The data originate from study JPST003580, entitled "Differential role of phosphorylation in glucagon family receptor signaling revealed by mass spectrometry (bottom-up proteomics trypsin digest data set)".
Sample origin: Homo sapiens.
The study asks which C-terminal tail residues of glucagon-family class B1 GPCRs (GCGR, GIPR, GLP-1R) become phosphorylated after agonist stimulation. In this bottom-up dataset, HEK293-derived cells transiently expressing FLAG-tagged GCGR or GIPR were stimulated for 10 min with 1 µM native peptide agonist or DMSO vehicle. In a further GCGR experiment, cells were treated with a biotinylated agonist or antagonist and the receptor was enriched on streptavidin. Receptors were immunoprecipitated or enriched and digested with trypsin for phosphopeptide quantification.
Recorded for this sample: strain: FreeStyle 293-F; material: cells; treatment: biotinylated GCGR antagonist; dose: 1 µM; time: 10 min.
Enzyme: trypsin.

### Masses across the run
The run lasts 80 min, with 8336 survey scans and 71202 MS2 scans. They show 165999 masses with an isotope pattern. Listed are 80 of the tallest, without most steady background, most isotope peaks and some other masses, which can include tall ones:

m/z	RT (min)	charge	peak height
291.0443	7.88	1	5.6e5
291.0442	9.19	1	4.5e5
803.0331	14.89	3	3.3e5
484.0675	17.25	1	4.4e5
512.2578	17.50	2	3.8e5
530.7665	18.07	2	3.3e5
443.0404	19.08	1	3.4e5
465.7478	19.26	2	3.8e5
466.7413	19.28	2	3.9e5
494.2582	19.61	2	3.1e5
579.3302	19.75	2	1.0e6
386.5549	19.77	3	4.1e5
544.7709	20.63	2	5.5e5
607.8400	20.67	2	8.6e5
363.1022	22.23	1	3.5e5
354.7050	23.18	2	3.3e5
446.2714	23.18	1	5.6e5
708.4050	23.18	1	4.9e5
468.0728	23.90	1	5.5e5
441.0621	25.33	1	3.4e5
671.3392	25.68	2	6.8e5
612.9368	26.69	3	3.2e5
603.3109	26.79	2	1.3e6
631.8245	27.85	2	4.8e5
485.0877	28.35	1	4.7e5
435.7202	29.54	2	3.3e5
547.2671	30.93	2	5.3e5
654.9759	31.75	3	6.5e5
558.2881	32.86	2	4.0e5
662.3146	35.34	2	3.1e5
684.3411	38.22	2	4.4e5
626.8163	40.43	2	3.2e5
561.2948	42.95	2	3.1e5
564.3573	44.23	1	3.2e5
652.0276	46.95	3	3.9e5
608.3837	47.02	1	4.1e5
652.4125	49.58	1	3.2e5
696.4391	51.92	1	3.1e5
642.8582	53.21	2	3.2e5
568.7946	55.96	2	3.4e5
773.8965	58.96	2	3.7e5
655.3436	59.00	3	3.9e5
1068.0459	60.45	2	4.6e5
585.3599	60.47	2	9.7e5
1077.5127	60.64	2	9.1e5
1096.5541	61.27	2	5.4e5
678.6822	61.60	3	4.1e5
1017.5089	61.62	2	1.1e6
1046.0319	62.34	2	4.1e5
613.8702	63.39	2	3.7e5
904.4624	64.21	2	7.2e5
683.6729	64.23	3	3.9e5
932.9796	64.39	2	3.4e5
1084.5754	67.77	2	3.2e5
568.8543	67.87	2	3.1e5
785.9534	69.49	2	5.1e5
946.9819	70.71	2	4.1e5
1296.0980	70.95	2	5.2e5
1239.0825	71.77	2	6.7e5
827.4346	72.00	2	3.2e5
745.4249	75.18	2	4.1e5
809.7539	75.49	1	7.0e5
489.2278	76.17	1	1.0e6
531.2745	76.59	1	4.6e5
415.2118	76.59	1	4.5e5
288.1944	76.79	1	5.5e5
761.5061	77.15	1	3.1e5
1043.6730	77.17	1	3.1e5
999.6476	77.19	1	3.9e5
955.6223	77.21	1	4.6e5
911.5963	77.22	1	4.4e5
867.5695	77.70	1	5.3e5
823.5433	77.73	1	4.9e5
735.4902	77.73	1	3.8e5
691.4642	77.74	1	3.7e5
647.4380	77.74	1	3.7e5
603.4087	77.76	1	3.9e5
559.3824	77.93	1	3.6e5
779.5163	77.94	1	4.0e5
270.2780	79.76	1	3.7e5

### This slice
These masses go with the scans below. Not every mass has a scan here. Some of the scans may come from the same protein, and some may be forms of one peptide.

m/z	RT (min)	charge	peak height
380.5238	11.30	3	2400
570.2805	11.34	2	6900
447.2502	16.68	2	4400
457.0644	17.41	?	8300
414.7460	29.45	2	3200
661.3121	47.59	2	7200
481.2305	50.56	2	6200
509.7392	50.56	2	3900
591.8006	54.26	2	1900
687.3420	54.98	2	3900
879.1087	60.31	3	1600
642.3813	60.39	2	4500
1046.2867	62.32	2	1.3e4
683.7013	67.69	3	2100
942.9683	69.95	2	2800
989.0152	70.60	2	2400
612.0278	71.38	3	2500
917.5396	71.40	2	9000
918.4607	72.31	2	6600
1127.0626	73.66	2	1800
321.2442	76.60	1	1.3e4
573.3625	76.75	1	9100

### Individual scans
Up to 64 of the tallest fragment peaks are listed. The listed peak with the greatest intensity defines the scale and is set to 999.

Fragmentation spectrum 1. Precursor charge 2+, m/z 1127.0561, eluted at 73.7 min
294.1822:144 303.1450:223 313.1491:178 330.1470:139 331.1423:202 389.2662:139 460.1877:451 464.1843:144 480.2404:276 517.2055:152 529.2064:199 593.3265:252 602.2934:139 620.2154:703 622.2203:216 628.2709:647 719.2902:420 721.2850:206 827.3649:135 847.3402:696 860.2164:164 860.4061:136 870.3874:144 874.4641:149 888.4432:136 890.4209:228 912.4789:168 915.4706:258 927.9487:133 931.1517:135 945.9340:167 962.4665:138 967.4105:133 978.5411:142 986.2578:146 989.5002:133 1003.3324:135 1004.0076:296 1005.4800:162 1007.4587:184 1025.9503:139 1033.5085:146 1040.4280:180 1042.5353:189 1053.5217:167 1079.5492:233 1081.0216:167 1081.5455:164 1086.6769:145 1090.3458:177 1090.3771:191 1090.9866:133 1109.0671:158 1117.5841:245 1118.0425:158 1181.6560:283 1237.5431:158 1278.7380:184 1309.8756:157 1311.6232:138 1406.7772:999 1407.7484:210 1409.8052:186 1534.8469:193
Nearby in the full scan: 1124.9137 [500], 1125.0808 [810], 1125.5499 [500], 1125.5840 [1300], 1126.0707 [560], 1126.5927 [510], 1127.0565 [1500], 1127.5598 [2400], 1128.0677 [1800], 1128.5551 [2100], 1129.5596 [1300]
Best match: (+57.02)-C(+57.02)IEC(+57.02)VQPQSLQFIIDAFK
Posterior probability: 75%
Other possibilities: something unlisted (25%)
Peak assignments: {"y2+": 294.1822, "a2+": 303.1450, "internal PQS": 313.1491, "b2+": 331.1423, "b3+": 460.1877, "y4+": 480.2404, "internal EC(+57.02)VQ": 517.2055, "y5+": 593.3265, "b4+": 620.2154, "b5+": 719.2902, "b6+": 847.3402, "parent-H2O++": 1118.0425, "y10+": 1181.6560, "y12+": 1406.7772, "y13+": 1534.8469}

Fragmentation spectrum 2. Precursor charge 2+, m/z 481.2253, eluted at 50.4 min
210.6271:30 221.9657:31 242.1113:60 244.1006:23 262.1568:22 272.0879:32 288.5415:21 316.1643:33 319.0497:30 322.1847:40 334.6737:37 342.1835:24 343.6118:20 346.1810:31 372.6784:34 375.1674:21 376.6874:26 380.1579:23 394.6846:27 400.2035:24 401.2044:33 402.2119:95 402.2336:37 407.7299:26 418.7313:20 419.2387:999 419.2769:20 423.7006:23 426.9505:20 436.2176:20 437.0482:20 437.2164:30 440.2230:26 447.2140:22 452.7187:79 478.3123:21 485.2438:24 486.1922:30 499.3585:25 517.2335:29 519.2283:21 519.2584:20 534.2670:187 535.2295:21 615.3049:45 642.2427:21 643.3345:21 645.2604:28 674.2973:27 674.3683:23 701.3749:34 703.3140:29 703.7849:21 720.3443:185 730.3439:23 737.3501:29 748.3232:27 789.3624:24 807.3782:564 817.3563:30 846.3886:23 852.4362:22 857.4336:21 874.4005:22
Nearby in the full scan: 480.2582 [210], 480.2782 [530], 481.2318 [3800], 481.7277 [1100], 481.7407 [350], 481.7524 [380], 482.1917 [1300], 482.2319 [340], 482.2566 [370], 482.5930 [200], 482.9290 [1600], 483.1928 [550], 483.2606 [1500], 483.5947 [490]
Best match: GPSWDPFR
Posterior probability: 90%
Peak assignments: {"b3+": 242.1113, "y2+": 322.1847, "y3-NH3+": 402.2119, "y3+": 419.2387, "y7++": 452.7187, "y4-NH3+": 517.2335, "y4+": 534.2670, "y5-NH3+": 703.3140, "y5+": 720.3443, "y6-H2O+": 789.3624, "y6+": 807.3782}

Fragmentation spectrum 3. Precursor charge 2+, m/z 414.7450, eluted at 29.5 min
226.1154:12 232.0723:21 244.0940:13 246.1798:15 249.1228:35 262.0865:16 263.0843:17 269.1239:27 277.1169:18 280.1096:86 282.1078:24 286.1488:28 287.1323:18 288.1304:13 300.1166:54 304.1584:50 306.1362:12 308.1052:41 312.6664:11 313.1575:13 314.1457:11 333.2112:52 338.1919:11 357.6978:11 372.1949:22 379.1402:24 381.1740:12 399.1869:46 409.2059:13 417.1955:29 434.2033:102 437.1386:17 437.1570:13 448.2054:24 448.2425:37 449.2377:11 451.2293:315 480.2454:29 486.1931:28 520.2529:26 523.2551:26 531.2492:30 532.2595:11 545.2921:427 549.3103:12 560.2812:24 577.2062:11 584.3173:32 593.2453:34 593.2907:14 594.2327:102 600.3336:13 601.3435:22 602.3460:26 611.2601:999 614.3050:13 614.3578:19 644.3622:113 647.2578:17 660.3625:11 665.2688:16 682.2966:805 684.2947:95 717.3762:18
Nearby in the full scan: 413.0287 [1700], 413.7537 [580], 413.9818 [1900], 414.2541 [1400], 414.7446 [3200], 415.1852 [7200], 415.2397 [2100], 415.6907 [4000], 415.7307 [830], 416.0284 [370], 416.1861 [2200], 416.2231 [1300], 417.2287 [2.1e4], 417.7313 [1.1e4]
Best match: ALVPDSVK
Posterior probability: 98%
Peak assignments: {"y2+": 246.1798, "y3+": 333.2112, "y4+": 448.2425, "y5+": 545.2921, "y6+": 644.3622}

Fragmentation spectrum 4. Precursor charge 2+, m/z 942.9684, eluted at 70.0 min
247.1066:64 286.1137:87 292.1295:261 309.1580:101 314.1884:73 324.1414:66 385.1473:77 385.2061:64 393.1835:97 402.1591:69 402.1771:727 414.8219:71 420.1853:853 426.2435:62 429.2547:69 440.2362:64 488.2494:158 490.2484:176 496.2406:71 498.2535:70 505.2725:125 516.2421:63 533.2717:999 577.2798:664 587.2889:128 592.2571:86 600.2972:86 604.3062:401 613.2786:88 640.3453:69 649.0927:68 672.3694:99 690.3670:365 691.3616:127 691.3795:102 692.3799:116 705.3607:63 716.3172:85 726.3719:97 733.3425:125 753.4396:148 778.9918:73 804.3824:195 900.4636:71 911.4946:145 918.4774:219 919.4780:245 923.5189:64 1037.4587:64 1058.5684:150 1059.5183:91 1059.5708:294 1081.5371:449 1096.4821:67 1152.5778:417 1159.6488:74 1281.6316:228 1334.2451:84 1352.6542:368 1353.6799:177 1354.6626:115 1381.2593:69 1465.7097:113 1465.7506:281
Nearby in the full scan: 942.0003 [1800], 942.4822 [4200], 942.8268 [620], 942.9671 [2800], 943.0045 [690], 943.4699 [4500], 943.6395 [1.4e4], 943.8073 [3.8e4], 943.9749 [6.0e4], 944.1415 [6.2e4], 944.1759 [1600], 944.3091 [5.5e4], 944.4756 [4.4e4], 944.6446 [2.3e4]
Best match: (+57.02)-FSQLAEAYEVLSDEVK
Posterior probability: 70%
Other possibilities: something unlisted (30%)
Peak assignments: {"b2+": 292.1295, "internal LAEA": 385.2061, "b3-H2O+": 402.1771, "b3+": 420.1853, "y4+": 490.2484, "a4+": 505.2725, "b4-NH3+": 516.2421, "b4+": 533.2717, "y5+": 577.2798, "b5-NH3+": 587.2889, "b5+": 604.3062, "y6+": 690.3670, "b6-NH3+": 716.3172, "b6+": 733.3425, "b7+": 804.3824, "y8-H2O+": 900.4636, "y8+": 918.4774, "y8+ 13C": 919.4780, "y9+": 1081.5371, "b9+": 1096.4821, "y10+": 1152.5778, "y11+": 1281.6316, "y12+": 1352.6542, "y13+": 1465.7506}

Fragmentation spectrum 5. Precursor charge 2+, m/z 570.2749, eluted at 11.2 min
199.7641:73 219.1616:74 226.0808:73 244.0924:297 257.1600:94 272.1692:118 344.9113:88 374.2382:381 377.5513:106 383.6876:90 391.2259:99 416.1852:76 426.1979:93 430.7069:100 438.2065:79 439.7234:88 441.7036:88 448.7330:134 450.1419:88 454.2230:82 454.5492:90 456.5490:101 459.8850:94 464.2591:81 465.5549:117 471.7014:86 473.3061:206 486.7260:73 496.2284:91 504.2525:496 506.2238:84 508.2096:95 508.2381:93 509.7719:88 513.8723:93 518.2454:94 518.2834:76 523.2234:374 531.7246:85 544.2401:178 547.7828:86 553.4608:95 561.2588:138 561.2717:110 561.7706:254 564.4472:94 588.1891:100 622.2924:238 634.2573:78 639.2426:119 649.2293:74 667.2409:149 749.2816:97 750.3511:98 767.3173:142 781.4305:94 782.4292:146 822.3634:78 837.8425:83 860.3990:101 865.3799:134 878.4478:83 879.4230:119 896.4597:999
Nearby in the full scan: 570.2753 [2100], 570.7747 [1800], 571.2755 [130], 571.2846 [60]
Best match: DQN(+0.98)GNHVVQK
Posterior probability: 95%
Peak assignments: {"b2-H2O+": 226.0808, "b2+": 244.0924, "y2-H2O+": 257.1600, "y3+": 374.2382, "y8++": 448.7330, "internal HVVQ": 464.2591, "y4+": 473.3061, "y9-NH3++": 504.2525, "parent-H2O++": 561.2717, "a6+": 639.2426, "b6-H2O+": 649.2293, "b6+": 667.2409, "b7-NH3+": 749.2816, "y7+": 781.4305, "b8+": 865.3799, "y8-NH3+": 879.4230, "y8+": 896.4597}

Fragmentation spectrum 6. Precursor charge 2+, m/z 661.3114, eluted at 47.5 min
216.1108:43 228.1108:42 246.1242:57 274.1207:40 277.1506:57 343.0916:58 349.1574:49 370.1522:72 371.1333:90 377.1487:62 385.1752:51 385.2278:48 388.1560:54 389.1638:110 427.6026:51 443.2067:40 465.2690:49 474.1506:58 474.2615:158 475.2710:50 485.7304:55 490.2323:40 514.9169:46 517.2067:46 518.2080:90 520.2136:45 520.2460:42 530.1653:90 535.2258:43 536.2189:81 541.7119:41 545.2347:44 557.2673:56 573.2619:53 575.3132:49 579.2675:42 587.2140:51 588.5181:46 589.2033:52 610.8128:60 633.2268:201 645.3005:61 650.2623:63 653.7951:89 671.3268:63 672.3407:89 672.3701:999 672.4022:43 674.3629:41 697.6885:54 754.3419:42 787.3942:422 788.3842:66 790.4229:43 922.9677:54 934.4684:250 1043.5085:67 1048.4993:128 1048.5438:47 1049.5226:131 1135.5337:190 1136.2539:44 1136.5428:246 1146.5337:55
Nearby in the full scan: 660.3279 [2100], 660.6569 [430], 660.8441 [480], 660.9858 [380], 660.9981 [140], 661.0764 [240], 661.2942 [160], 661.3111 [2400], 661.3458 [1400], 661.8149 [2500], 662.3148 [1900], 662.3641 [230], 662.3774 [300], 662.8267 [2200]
Best match: WSNFDPTGLER
Posterior probability: 99%
Peak assignments: {"a2+": 246.1242, "b2+": 274.1207, "b3-H2O+": 370.1522, "b3-NH3+": 371.1333, "b3+": 388.1560, "y4+": 474.2615, "b4-NH3+": 518.2080, "b4+": 535.2258, "y5+": 575.3132, "b5-NH3+": 633.2268, "b5+": 650.2623, "y6+": 672.3701, "y7+": 787.3942, "y8+": 934.4684, "y9+": 1048.4993, "y10+": 1135.5337, "y10+ 13C": 1136.5428}

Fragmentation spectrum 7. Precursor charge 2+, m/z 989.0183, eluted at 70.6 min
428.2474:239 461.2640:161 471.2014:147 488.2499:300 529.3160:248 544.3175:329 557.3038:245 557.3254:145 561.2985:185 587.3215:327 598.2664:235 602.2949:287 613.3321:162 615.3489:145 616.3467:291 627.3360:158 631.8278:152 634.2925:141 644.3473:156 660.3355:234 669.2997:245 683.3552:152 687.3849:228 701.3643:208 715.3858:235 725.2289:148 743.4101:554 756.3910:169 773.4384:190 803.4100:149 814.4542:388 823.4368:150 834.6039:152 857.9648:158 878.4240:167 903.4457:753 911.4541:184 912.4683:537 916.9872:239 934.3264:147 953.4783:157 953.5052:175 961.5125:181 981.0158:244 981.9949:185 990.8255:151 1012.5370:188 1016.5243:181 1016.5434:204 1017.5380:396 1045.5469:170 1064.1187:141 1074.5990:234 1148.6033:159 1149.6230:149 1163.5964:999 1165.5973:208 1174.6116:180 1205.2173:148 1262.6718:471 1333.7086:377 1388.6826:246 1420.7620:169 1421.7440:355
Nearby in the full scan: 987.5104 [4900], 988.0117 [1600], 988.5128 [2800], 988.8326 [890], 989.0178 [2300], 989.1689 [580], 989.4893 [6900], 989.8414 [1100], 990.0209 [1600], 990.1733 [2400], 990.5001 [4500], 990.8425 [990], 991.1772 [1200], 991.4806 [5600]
Best match: LC(+57.02)LGLSAVFLC(+57.02)GAAANAIR
Posterior probability: 99%
Peak assignments: {"a5+": 529.3160, "y5+": 544.3175, "b5+": 557.3038, "y6+": 615.3489, "a6+": 616.3467, "y12++": 631.8278, "b6+": 644.3473, "a7+": 687.3849, "b7+": 715.3858, "y8+": 743.4101, "b8+": 814.4542, "y9+": 903.4457, "b9+": 961.5125, "y10+": 1016.5243, "b10+": 1074.5990, "y11+": 1163.5964, "y12+": 1262.6718, "y13+": 1333.7086, "y14+": 1420.7620}

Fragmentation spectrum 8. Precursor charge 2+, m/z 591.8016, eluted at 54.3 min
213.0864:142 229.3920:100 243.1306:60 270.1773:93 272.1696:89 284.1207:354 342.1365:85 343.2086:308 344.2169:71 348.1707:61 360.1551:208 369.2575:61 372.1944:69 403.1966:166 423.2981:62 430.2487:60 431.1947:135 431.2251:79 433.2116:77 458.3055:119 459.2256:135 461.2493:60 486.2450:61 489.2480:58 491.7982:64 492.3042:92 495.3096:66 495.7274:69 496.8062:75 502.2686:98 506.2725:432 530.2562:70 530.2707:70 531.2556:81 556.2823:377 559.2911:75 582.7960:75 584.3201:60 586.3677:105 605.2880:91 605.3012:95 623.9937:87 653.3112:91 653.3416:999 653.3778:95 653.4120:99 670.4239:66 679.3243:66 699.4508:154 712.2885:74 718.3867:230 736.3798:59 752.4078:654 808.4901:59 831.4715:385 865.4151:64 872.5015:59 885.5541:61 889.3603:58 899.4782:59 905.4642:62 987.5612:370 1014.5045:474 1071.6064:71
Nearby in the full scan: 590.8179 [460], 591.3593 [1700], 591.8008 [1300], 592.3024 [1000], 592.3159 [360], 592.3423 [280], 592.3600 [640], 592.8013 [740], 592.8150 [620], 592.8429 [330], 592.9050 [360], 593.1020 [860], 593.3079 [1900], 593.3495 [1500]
Best match: APDFVFYAPR
Posterior probability: 99%
Peak assignments: {"internal PD": 213.0864, "y2+": 272.1696, "b3+": 284.1207, "y3+": 343.2086, "internal PDF": 360.1551, "a4+": 403.1966, "b4+": 431.1947, "internal PDFV": 459.2256, "y4-NH3+": 489.2480, "a5+": 502.2686, "y4+": 506.2725, "b5+": 530.2562, "y9++": 556.2823, "parent-H2O++": 582.7960, "y5+": 653.3416, "y6+": 752.4078, "y7+": 899.4782, "y8+": 1014.5045}

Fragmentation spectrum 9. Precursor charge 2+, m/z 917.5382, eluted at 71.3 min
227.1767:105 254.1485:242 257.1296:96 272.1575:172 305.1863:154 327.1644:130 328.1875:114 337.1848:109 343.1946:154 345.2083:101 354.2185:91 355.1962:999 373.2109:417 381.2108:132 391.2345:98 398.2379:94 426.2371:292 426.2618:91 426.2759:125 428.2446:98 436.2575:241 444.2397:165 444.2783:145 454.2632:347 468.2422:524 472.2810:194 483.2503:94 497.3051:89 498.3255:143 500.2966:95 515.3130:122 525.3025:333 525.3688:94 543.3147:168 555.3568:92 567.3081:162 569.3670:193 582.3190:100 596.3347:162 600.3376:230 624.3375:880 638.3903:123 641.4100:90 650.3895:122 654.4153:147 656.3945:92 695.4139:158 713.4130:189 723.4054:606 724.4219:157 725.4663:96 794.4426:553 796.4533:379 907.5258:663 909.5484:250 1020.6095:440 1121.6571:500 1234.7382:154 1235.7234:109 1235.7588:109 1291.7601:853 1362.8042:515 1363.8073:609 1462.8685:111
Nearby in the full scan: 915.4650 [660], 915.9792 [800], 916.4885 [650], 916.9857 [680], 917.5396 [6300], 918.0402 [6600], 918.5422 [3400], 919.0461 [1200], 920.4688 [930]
Best match: VTATVAGLTLLAVGVYSAK
Posterior probability: 99%
Peak assignments: {"internal LL": 227.1767, "b3-H2O+": 254.1485, "b3+": 272.1575, "y3+": 305.1863, "b4-H2O+": 355.1962, "b4+": 373.2109, "y9++": 454.2632, "y4+": 468.2422, "b5+": 472.2810, "b6-H2O+": 525.3025, "b6+": 543.3147, "y5+": 567.3081, "b7-H2O+": 582.3190, "b7+": 600.3376, "y6+": 624.3375, "b8-H2O+": 695.4139, "b8+": 713.4130, "y7+": 723.4054, "y8+": 794.4426, "b9-H2O+": 796.4533, "y9+": 907.5258, "b10-H2O+": 909.5484, "y10+": 1020.6095, "y11+": 1121.6571, "y12+": 1234.7382, "y13+": 1291.7601, "y14+": 1362.8042, "y14+ 13C": 1363.8073}

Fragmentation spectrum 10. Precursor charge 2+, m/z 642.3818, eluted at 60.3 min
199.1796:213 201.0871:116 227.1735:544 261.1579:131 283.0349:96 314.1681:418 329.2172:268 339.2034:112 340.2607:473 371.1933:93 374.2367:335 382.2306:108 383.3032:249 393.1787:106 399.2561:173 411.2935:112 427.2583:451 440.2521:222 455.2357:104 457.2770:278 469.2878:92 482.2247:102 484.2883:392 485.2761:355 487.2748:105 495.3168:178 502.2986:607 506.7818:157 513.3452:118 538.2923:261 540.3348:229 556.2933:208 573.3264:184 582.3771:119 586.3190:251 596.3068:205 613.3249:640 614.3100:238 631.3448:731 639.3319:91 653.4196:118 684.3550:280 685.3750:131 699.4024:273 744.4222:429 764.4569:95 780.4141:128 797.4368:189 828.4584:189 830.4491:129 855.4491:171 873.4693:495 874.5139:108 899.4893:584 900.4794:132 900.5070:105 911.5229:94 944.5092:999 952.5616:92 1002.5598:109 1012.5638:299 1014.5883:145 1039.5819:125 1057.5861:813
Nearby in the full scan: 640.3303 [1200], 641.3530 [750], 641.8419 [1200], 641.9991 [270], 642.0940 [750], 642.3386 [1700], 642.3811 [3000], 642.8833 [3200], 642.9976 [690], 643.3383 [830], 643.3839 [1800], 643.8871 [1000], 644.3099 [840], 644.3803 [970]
Best match: IALLEE(+57.02)ARRR
Posterior probability: 35%
Other possibilities: something unlisted (65%)
Peak assignments: {"a4+": 383.3032, "b4+": 411.2935, "b5+": 540.3348, "y5+": 744.4222, "b7+": 797.4368, "y6-H2O+": 855.4491, "y6+": 873.4693}

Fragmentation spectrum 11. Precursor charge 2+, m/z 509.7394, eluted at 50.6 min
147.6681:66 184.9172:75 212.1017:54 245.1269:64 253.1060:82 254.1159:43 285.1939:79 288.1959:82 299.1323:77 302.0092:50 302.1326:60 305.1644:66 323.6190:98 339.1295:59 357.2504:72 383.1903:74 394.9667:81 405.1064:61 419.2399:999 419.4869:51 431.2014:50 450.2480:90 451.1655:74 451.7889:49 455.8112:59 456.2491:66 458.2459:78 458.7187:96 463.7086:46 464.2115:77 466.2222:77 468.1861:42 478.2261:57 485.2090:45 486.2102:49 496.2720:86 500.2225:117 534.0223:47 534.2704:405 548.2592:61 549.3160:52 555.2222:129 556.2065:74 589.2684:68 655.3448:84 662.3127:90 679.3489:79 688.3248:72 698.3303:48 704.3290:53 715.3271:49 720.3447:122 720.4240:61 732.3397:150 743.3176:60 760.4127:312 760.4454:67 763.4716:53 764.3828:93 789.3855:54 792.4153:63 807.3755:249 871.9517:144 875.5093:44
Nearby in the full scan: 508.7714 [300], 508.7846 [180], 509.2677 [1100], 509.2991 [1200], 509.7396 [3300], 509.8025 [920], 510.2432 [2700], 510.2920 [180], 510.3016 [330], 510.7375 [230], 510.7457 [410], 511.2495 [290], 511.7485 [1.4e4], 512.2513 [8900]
Best match: (+57.02)-GPSWDPFR
Posterior probability: 50%
Other possibilities: something unlisted (50%)
Peak assignments: {"b2+": 212.1017, "b3+": 299.1323, "y2-NH3+": 305.1644, "y3+": 419.2399, "b4+": 485.2090, "y4+": 534.2704, "y5+": 720.3447, "y6+": 807.3755}

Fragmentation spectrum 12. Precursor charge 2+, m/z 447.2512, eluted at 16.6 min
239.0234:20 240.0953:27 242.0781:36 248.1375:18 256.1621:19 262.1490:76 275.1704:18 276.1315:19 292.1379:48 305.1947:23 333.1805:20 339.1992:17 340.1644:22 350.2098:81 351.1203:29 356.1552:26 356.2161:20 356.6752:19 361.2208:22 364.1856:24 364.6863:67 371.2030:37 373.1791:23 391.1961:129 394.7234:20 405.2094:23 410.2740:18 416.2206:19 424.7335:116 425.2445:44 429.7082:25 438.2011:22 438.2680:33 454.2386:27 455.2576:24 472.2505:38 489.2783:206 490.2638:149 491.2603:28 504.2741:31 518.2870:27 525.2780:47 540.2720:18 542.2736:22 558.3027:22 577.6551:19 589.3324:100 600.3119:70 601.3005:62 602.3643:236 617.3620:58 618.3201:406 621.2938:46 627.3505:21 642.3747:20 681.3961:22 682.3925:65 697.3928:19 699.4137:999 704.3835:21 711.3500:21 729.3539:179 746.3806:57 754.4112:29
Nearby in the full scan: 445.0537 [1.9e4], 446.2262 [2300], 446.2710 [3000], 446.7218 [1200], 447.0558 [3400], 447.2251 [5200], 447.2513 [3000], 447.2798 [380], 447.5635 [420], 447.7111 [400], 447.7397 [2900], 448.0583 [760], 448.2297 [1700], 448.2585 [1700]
Best match: (+57.02)-HPIQVSR
Posterior probability: 60%
Other possibilities: H(+57.02)PIQVSR (30%)
Peak assignments (best match): {"y2+": 262.1490, "b2+": 292.1379, "internal PIQ": 339.1992, "y6++": 350.2098, "y3+": 361.2208, "internal PIQV": 438.2680, "y4-NH3+": 472.2505, "y4+": 489.2783, "y5+": 602.3643, "y6-H2O+": 681.3961, "y6-NH3+": 682.3925, "y6+": 699.4137}

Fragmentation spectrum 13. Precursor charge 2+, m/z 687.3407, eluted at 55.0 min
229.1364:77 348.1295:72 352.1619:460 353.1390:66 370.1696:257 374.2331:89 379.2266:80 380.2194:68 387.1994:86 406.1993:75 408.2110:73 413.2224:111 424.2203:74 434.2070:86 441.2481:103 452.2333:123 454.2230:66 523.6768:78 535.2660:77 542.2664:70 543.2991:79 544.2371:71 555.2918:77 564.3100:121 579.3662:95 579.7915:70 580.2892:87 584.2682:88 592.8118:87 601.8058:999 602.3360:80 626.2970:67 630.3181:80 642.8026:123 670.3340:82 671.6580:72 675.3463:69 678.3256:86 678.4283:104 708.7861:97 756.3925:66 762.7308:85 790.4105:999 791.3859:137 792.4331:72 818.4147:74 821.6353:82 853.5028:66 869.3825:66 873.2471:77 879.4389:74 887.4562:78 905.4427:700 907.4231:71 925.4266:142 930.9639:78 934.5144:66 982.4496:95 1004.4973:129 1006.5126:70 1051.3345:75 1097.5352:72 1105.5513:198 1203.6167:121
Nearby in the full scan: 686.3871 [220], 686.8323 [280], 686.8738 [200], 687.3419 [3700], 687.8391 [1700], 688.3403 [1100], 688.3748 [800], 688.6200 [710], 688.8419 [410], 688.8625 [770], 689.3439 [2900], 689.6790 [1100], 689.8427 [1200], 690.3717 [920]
Best match: (+57.02)-GGPTVDPEELFR
Posterior probability: 90%
Peak assignments: {"b4-H2O+": 352.1619, "b4+": 370.1696, "y6-NH3++": 387.1994, "y4+": 564.3100, "b6+": 584.2682, "y10++": 601.8058, "y11++": 630.3181, "y5-H2O+": 675.3463, "parent-H2O++": 678.3256, "y6+": 790.4105, "y7+": 905.4427, "y8+": 1004.4973, "y9+": 1105.5513}

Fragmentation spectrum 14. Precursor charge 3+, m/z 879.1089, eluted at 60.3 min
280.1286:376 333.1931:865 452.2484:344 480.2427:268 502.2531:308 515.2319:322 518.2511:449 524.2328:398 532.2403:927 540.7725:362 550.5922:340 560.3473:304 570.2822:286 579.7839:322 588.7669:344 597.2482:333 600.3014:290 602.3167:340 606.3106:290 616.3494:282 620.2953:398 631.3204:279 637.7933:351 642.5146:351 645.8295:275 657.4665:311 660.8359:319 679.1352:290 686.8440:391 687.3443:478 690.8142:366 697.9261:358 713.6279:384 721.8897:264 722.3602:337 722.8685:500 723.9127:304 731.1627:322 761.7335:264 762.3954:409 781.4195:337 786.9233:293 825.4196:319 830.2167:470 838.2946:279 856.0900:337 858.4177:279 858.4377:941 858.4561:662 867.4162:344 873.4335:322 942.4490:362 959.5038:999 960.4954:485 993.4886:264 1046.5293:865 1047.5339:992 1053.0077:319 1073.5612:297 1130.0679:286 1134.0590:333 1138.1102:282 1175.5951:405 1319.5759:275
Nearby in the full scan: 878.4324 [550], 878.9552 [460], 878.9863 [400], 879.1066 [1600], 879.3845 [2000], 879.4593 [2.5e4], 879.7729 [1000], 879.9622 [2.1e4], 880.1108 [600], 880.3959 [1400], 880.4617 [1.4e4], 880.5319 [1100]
Best match: QHFFNQNFLLTAQSTPNNTVWK
Posterior probability: 60%
Other possibilities: something unlisted (40%)
Peak assignments: {"y2+": 333.1931, "b8++": 532.2403, "b9-H2O++": 579.7839, "b11-H2O++": 686.8440, "b11-NH3++": 687.3443, "b12-H2O++": 722.3602, "b12-H2O++ 13C": 722.8685, "y14++": 786.9233, "y7+": 858.4377, "parent-NH3+++": 873.4335, "y8+": 959.5038, "y9+": 1046.5293, "y9+ 13C": 1047.5339}

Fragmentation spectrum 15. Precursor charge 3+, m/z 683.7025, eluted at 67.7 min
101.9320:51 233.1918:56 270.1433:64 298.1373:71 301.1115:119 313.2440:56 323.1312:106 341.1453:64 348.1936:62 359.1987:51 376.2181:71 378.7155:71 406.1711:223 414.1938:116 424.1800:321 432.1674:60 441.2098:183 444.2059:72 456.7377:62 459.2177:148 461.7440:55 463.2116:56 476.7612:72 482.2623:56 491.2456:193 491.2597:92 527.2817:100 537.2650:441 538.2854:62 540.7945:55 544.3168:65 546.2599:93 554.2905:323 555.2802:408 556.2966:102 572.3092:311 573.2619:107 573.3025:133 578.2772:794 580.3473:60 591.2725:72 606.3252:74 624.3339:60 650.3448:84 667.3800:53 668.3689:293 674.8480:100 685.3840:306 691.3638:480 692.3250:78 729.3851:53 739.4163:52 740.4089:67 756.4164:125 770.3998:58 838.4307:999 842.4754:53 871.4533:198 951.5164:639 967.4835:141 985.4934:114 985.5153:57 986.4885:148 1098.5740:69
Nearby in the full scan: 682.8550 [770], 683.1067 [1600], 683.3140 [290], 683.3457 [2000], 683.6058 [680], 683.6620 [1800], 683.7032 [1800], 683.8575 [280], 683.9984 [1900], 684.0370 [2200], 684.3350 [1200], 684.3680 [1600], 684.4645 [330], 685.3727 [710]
Best match: (+57.02)-QATTIIADNIIFLSDQTK
Posterior probability: 70%
Other possibilities: something unlisted (30%)
Peak assignments: {"internal ADN": 301.1115, "b3-NH3+": 341.1453, "internal FLS": 348.1936, "y3-NH3+": 359.1987, "y3+": 376.2181, "b4-H2O+": 441.2098, "internal LSDQ": 444.2059, "b4+": 459.2177, "y4+": 491.2456, "b5-H2O+": 554.2905, "b5-NH3+": 555.2802, "b5+": 572.3092, "y5+": 578.2772, "b6-H2O+": 667.3800, "b6-NH3+": 668.3689, "b6+": 685.3840, "y6+": 691.3638, "b7+": 756.4164, "y7+": 838.4307, "b8+": 871.4533, "y8+": 951.5164, "b9-H2O+": 967.4835, "b9+": 985.4934, "b10+": 1098.5740}

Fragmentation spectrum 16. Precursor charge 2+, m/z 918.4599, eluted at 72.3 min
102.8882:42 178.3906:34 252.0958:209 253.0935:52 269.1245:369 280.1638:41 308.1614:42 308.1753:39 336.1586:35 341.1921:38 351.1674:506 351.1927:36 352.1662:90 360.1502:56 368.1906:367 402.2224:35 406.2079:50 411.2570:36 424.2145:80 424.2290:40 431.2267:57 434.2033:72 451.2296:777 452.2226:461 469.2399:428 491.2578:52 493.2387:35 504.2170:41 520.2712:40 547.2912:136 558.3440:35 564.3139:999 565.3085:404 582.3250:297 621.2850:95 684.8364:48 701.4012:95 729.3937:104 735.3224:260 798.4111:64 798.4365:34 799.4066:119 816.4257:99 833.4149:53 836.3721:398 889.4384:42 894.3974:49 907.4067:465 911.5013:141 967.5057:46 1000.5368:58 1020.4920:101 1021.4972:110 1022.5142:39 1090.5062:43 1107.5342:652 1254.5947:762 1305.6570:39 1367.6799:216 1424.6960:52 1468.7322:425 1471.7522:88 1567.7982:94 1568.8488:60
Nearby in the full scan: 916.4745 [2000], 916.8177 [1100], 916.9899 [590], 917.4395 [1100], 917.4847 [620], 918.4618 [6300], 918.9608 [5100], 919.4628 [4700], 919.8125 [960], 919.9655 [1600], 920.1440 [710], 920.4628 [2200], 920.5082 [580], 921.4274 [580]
Best match: (+57.02)-NPVTIFSLATNEMWR
Posterior probability: 60%
Other possibilities: something unlisted (40%)
Peak assignments: {"b2-NH3+": 252.0958, "b2+": 269.1245, "b3-NH3+": 351.1674, "b3+": 368.1906, "internal PVTI": 411.2570, "b4-H2O+": 451.2296, "b4+": 469.2399, "b5-H2O+": 564.3139, "b5+": 582.3250, "y4+": 621.2850, "a6+": 701.4012, "b6+": 729.3937, "y5+": 735.3224, "b7-H2O+": 798.4111, "b7-NH3+": 799.4066, "b7+": 816.4257, "y6+": 836.3721, "y7+": 907.4067, "b8-H2O+": 911.5013, "b9+": 1000.5368, "y8+": 1020.4920, "y8+ 13C": 1021.4972, "y9-NH3+": 1090.5062, "y9+": 1107.5342, "y10+": 1254.5947, "y11+": 1367.6799, "y12+": 1468.7322, "y13+": 1567.7982}

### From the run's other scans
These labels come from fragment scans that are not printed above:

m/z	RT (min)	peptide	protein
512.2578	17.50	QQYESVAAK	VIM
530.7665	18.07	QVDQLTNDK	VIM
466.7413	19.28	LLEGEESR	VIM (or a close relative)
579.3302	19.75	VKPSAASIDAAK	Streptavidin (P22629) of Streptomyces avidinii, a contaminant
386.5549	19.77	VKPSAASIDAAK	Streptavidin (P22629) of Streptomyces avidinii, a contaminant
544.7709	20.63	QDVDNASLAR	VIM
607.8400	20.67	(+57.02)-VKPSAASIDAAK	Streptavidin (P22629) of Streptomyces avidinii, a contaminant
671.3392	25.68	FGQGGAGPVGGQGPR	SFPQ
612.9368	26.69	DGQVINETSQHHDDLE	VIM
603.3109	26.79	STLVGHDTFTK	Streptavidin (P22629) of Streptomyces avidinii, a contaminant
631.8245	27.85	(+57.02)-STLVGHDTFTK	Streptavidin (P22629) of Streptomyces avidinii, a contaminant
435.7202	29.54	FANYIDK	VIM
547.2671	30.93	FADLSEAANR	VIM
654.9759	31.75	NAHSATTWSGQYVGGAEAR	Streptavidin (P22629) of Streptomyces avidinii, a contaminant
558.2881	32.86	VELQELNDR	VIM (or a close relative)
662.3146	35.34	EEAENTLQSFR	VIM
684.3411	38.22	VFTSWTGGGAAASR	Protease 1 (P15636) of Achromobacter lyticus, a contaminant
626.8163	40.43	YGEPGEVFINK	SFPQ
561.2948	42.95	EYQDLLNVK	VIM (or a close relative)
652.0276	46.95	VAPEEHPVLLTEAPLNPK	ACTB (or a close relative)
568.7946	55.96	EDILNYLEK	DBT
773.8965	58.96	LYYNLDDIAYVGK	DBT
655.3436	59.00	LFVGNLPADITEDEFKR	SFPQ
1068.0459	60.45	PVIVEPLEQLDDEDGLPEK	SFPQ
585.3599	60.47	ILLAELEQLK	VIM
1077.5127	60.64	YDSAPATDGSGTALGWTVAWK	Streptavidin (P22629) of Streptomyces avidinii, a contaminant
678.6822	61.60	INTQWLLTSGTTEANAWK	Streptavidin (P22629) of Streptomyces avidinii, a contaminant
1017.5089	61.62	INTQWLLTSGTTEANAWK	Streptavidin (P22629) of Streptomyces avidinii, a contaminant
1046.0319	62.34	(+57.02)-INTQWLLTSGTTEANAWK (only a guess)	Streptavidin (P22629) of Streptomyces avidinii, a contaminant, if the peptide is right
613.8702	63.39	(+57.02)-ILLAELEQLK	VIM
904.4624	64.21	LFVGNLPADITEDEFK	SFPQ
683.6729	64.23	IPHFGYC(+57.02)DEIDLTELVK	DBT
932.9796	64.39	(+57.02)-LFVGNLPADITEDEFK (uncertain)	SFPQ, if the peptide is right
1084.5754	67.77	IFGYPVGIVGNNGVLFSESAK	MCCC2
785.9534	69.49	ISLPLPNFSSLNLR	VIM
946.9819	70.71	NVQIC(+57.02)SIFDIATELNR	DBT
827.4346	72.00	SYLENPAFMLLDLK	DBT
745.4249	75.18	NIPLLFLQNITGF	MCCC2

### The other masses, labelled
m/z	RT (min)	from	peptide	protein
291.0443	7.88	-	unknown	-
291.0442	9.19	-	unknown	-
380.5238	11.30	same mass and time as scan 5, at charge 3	DQN(+0.98)GNHVVQK	PUM1 (or a close relative)
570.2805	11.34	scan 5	DQN(+0.98)GNHVVQK	PUM1 (or a close relative)
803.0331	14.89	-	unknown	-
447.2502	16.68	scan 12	(+57.02)-HPIQVSR (site uncertain)	ATAD3A (or a close relative)
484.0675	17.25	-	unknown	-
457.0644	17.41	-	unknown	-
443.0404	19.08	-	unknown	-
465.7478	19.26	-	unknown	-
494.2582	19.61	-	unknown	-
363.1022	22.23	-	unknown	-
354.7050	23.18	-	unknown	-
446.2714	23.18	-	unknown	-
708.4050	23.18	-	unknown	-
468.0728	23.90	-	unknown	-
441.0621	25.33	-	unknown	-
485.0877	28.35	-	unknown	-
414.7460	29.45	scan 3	ALVPDSVK	ENY2
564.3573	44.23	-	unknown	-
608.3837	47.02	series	probably a PEG-type polymer or detergent, in a series with steps of C2H4O	-
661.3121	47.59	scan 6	WSNFDPTGLER	ATAD3A (or a close relative)
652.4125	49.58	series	probably a PEG-type polymer or detergent, in a series with steps of C2H4O	-
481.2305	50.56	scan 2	GPSWDPFR	HSPB1
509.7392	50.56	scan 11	(+57.02)-GPSWDPFR (only a guess)	HSPB1, if the peptide is right
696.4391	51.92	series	probably a PEG-type polymer or detergent, in a series with steps of C2H4O	-
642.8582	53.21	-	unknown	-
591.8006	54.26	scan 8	APDFVFYAPR	EZR (or a close relative)
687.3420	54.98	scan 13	(+57.02)-GGPTVDPEELFR	DNAJA3
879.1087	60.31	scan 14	QHFFNQNFLLTAQSTPNNTVWK (uncertain)	NXT2, if the peptide is right
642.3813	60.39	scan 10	IALLEE(+57.02)ARRR (only a guess)	EZR, if the peptide is right
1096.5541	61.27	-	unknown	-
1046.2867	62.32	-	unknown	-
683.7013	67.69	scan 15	(+57.02)-QATTIIADNIIFLSDQTK (uncertain)	SSBP1, if the peptide is right
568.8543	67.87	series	probably a PEG-type polymer or detergent, in a series with steps of C2H4O	-
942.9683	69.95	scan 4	(+57.02)-FSQLAEAYEVLSDEVK (uncertain)	DNAJA3, if the peptide is right
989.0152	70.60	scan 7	LC(+57.02)LGLSAVFLC(+57.02)GAAANAIR	ABCB10
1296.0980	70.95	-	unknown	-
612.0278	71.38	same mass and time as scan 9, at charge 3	VTATVAGLTLLAVGVYSAK	ATAD3A (or a close relative)
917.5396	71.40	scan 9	VTATVAGLTLLAVGVYSAK	ATAD3A (or a close relative)
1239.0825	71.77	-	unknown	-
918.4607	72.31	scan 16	(+57.02)-NPVTIFSLATNEMWR (uncertain)	SSBP1, if the peptide is right
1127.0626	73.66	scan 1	(+57.02)-C(+57.02)IEC(+57.02)VQPQSLQFIIDAFK (uncertain)	PUM1 (or a close relative), if the peptide is right
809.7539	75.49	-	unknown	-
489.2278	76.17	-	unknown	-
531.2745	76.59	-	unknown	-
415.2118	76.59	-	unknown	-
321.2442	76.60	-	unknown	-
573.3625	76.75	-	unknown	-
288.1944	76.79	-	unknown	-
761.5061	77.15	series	probably a PEG-type polymer or detergent, in a series with steps of C2H4O	-
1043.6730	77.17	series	probably a PEG-type polymer or detergent, in a series with steps of C2H4O	-
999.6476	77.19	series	probably a PEG-type polymer or detergent, in a series with steps of C2H4O	-
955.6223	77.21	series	probably a PEG-type polymer or detergent, in a series with steps of C2H4O	-
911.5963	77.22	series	probably a PEG-type polymer or detergent, in a series with steps of C2H4O	-
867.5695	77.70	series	probably a PEG-type polymer or detergent, in a series with steps of C2H4O	-
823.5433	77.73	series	probably a PEG-type polymer or detergent, in a series with steps of C2H4O	-
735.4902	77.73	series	probably a PEG-type polymer or detergent, in a series with steps of C2H4O	-
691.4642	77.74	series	probably a PEG-type polymer or detergent, in a series with steps of C2H4O	-
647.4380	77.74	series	probably a PEG-type polymer or detergent, in a series with steps of C2H4O	-
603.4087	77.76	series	probably a PEG-type polymer or detergent, in a series with steps of C2H4O	-
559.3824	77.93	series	probably a PEG-type polymer or detergent, in a series with steps of C2H4O	-
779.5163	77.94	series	probably a PEG-type polymer or detergent, in a series with steps of C2H4O	-
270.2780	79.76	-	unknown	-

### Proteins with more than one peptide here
- Scans 6, 9 and 12: 3 peptides of ATPase family AAA domain-containing protein 3A (ATAD3A, Q9NVI7). These scans cover residues 47-57, 247-265 and 299-305 of its 586 residues. Each could also come from a close relative.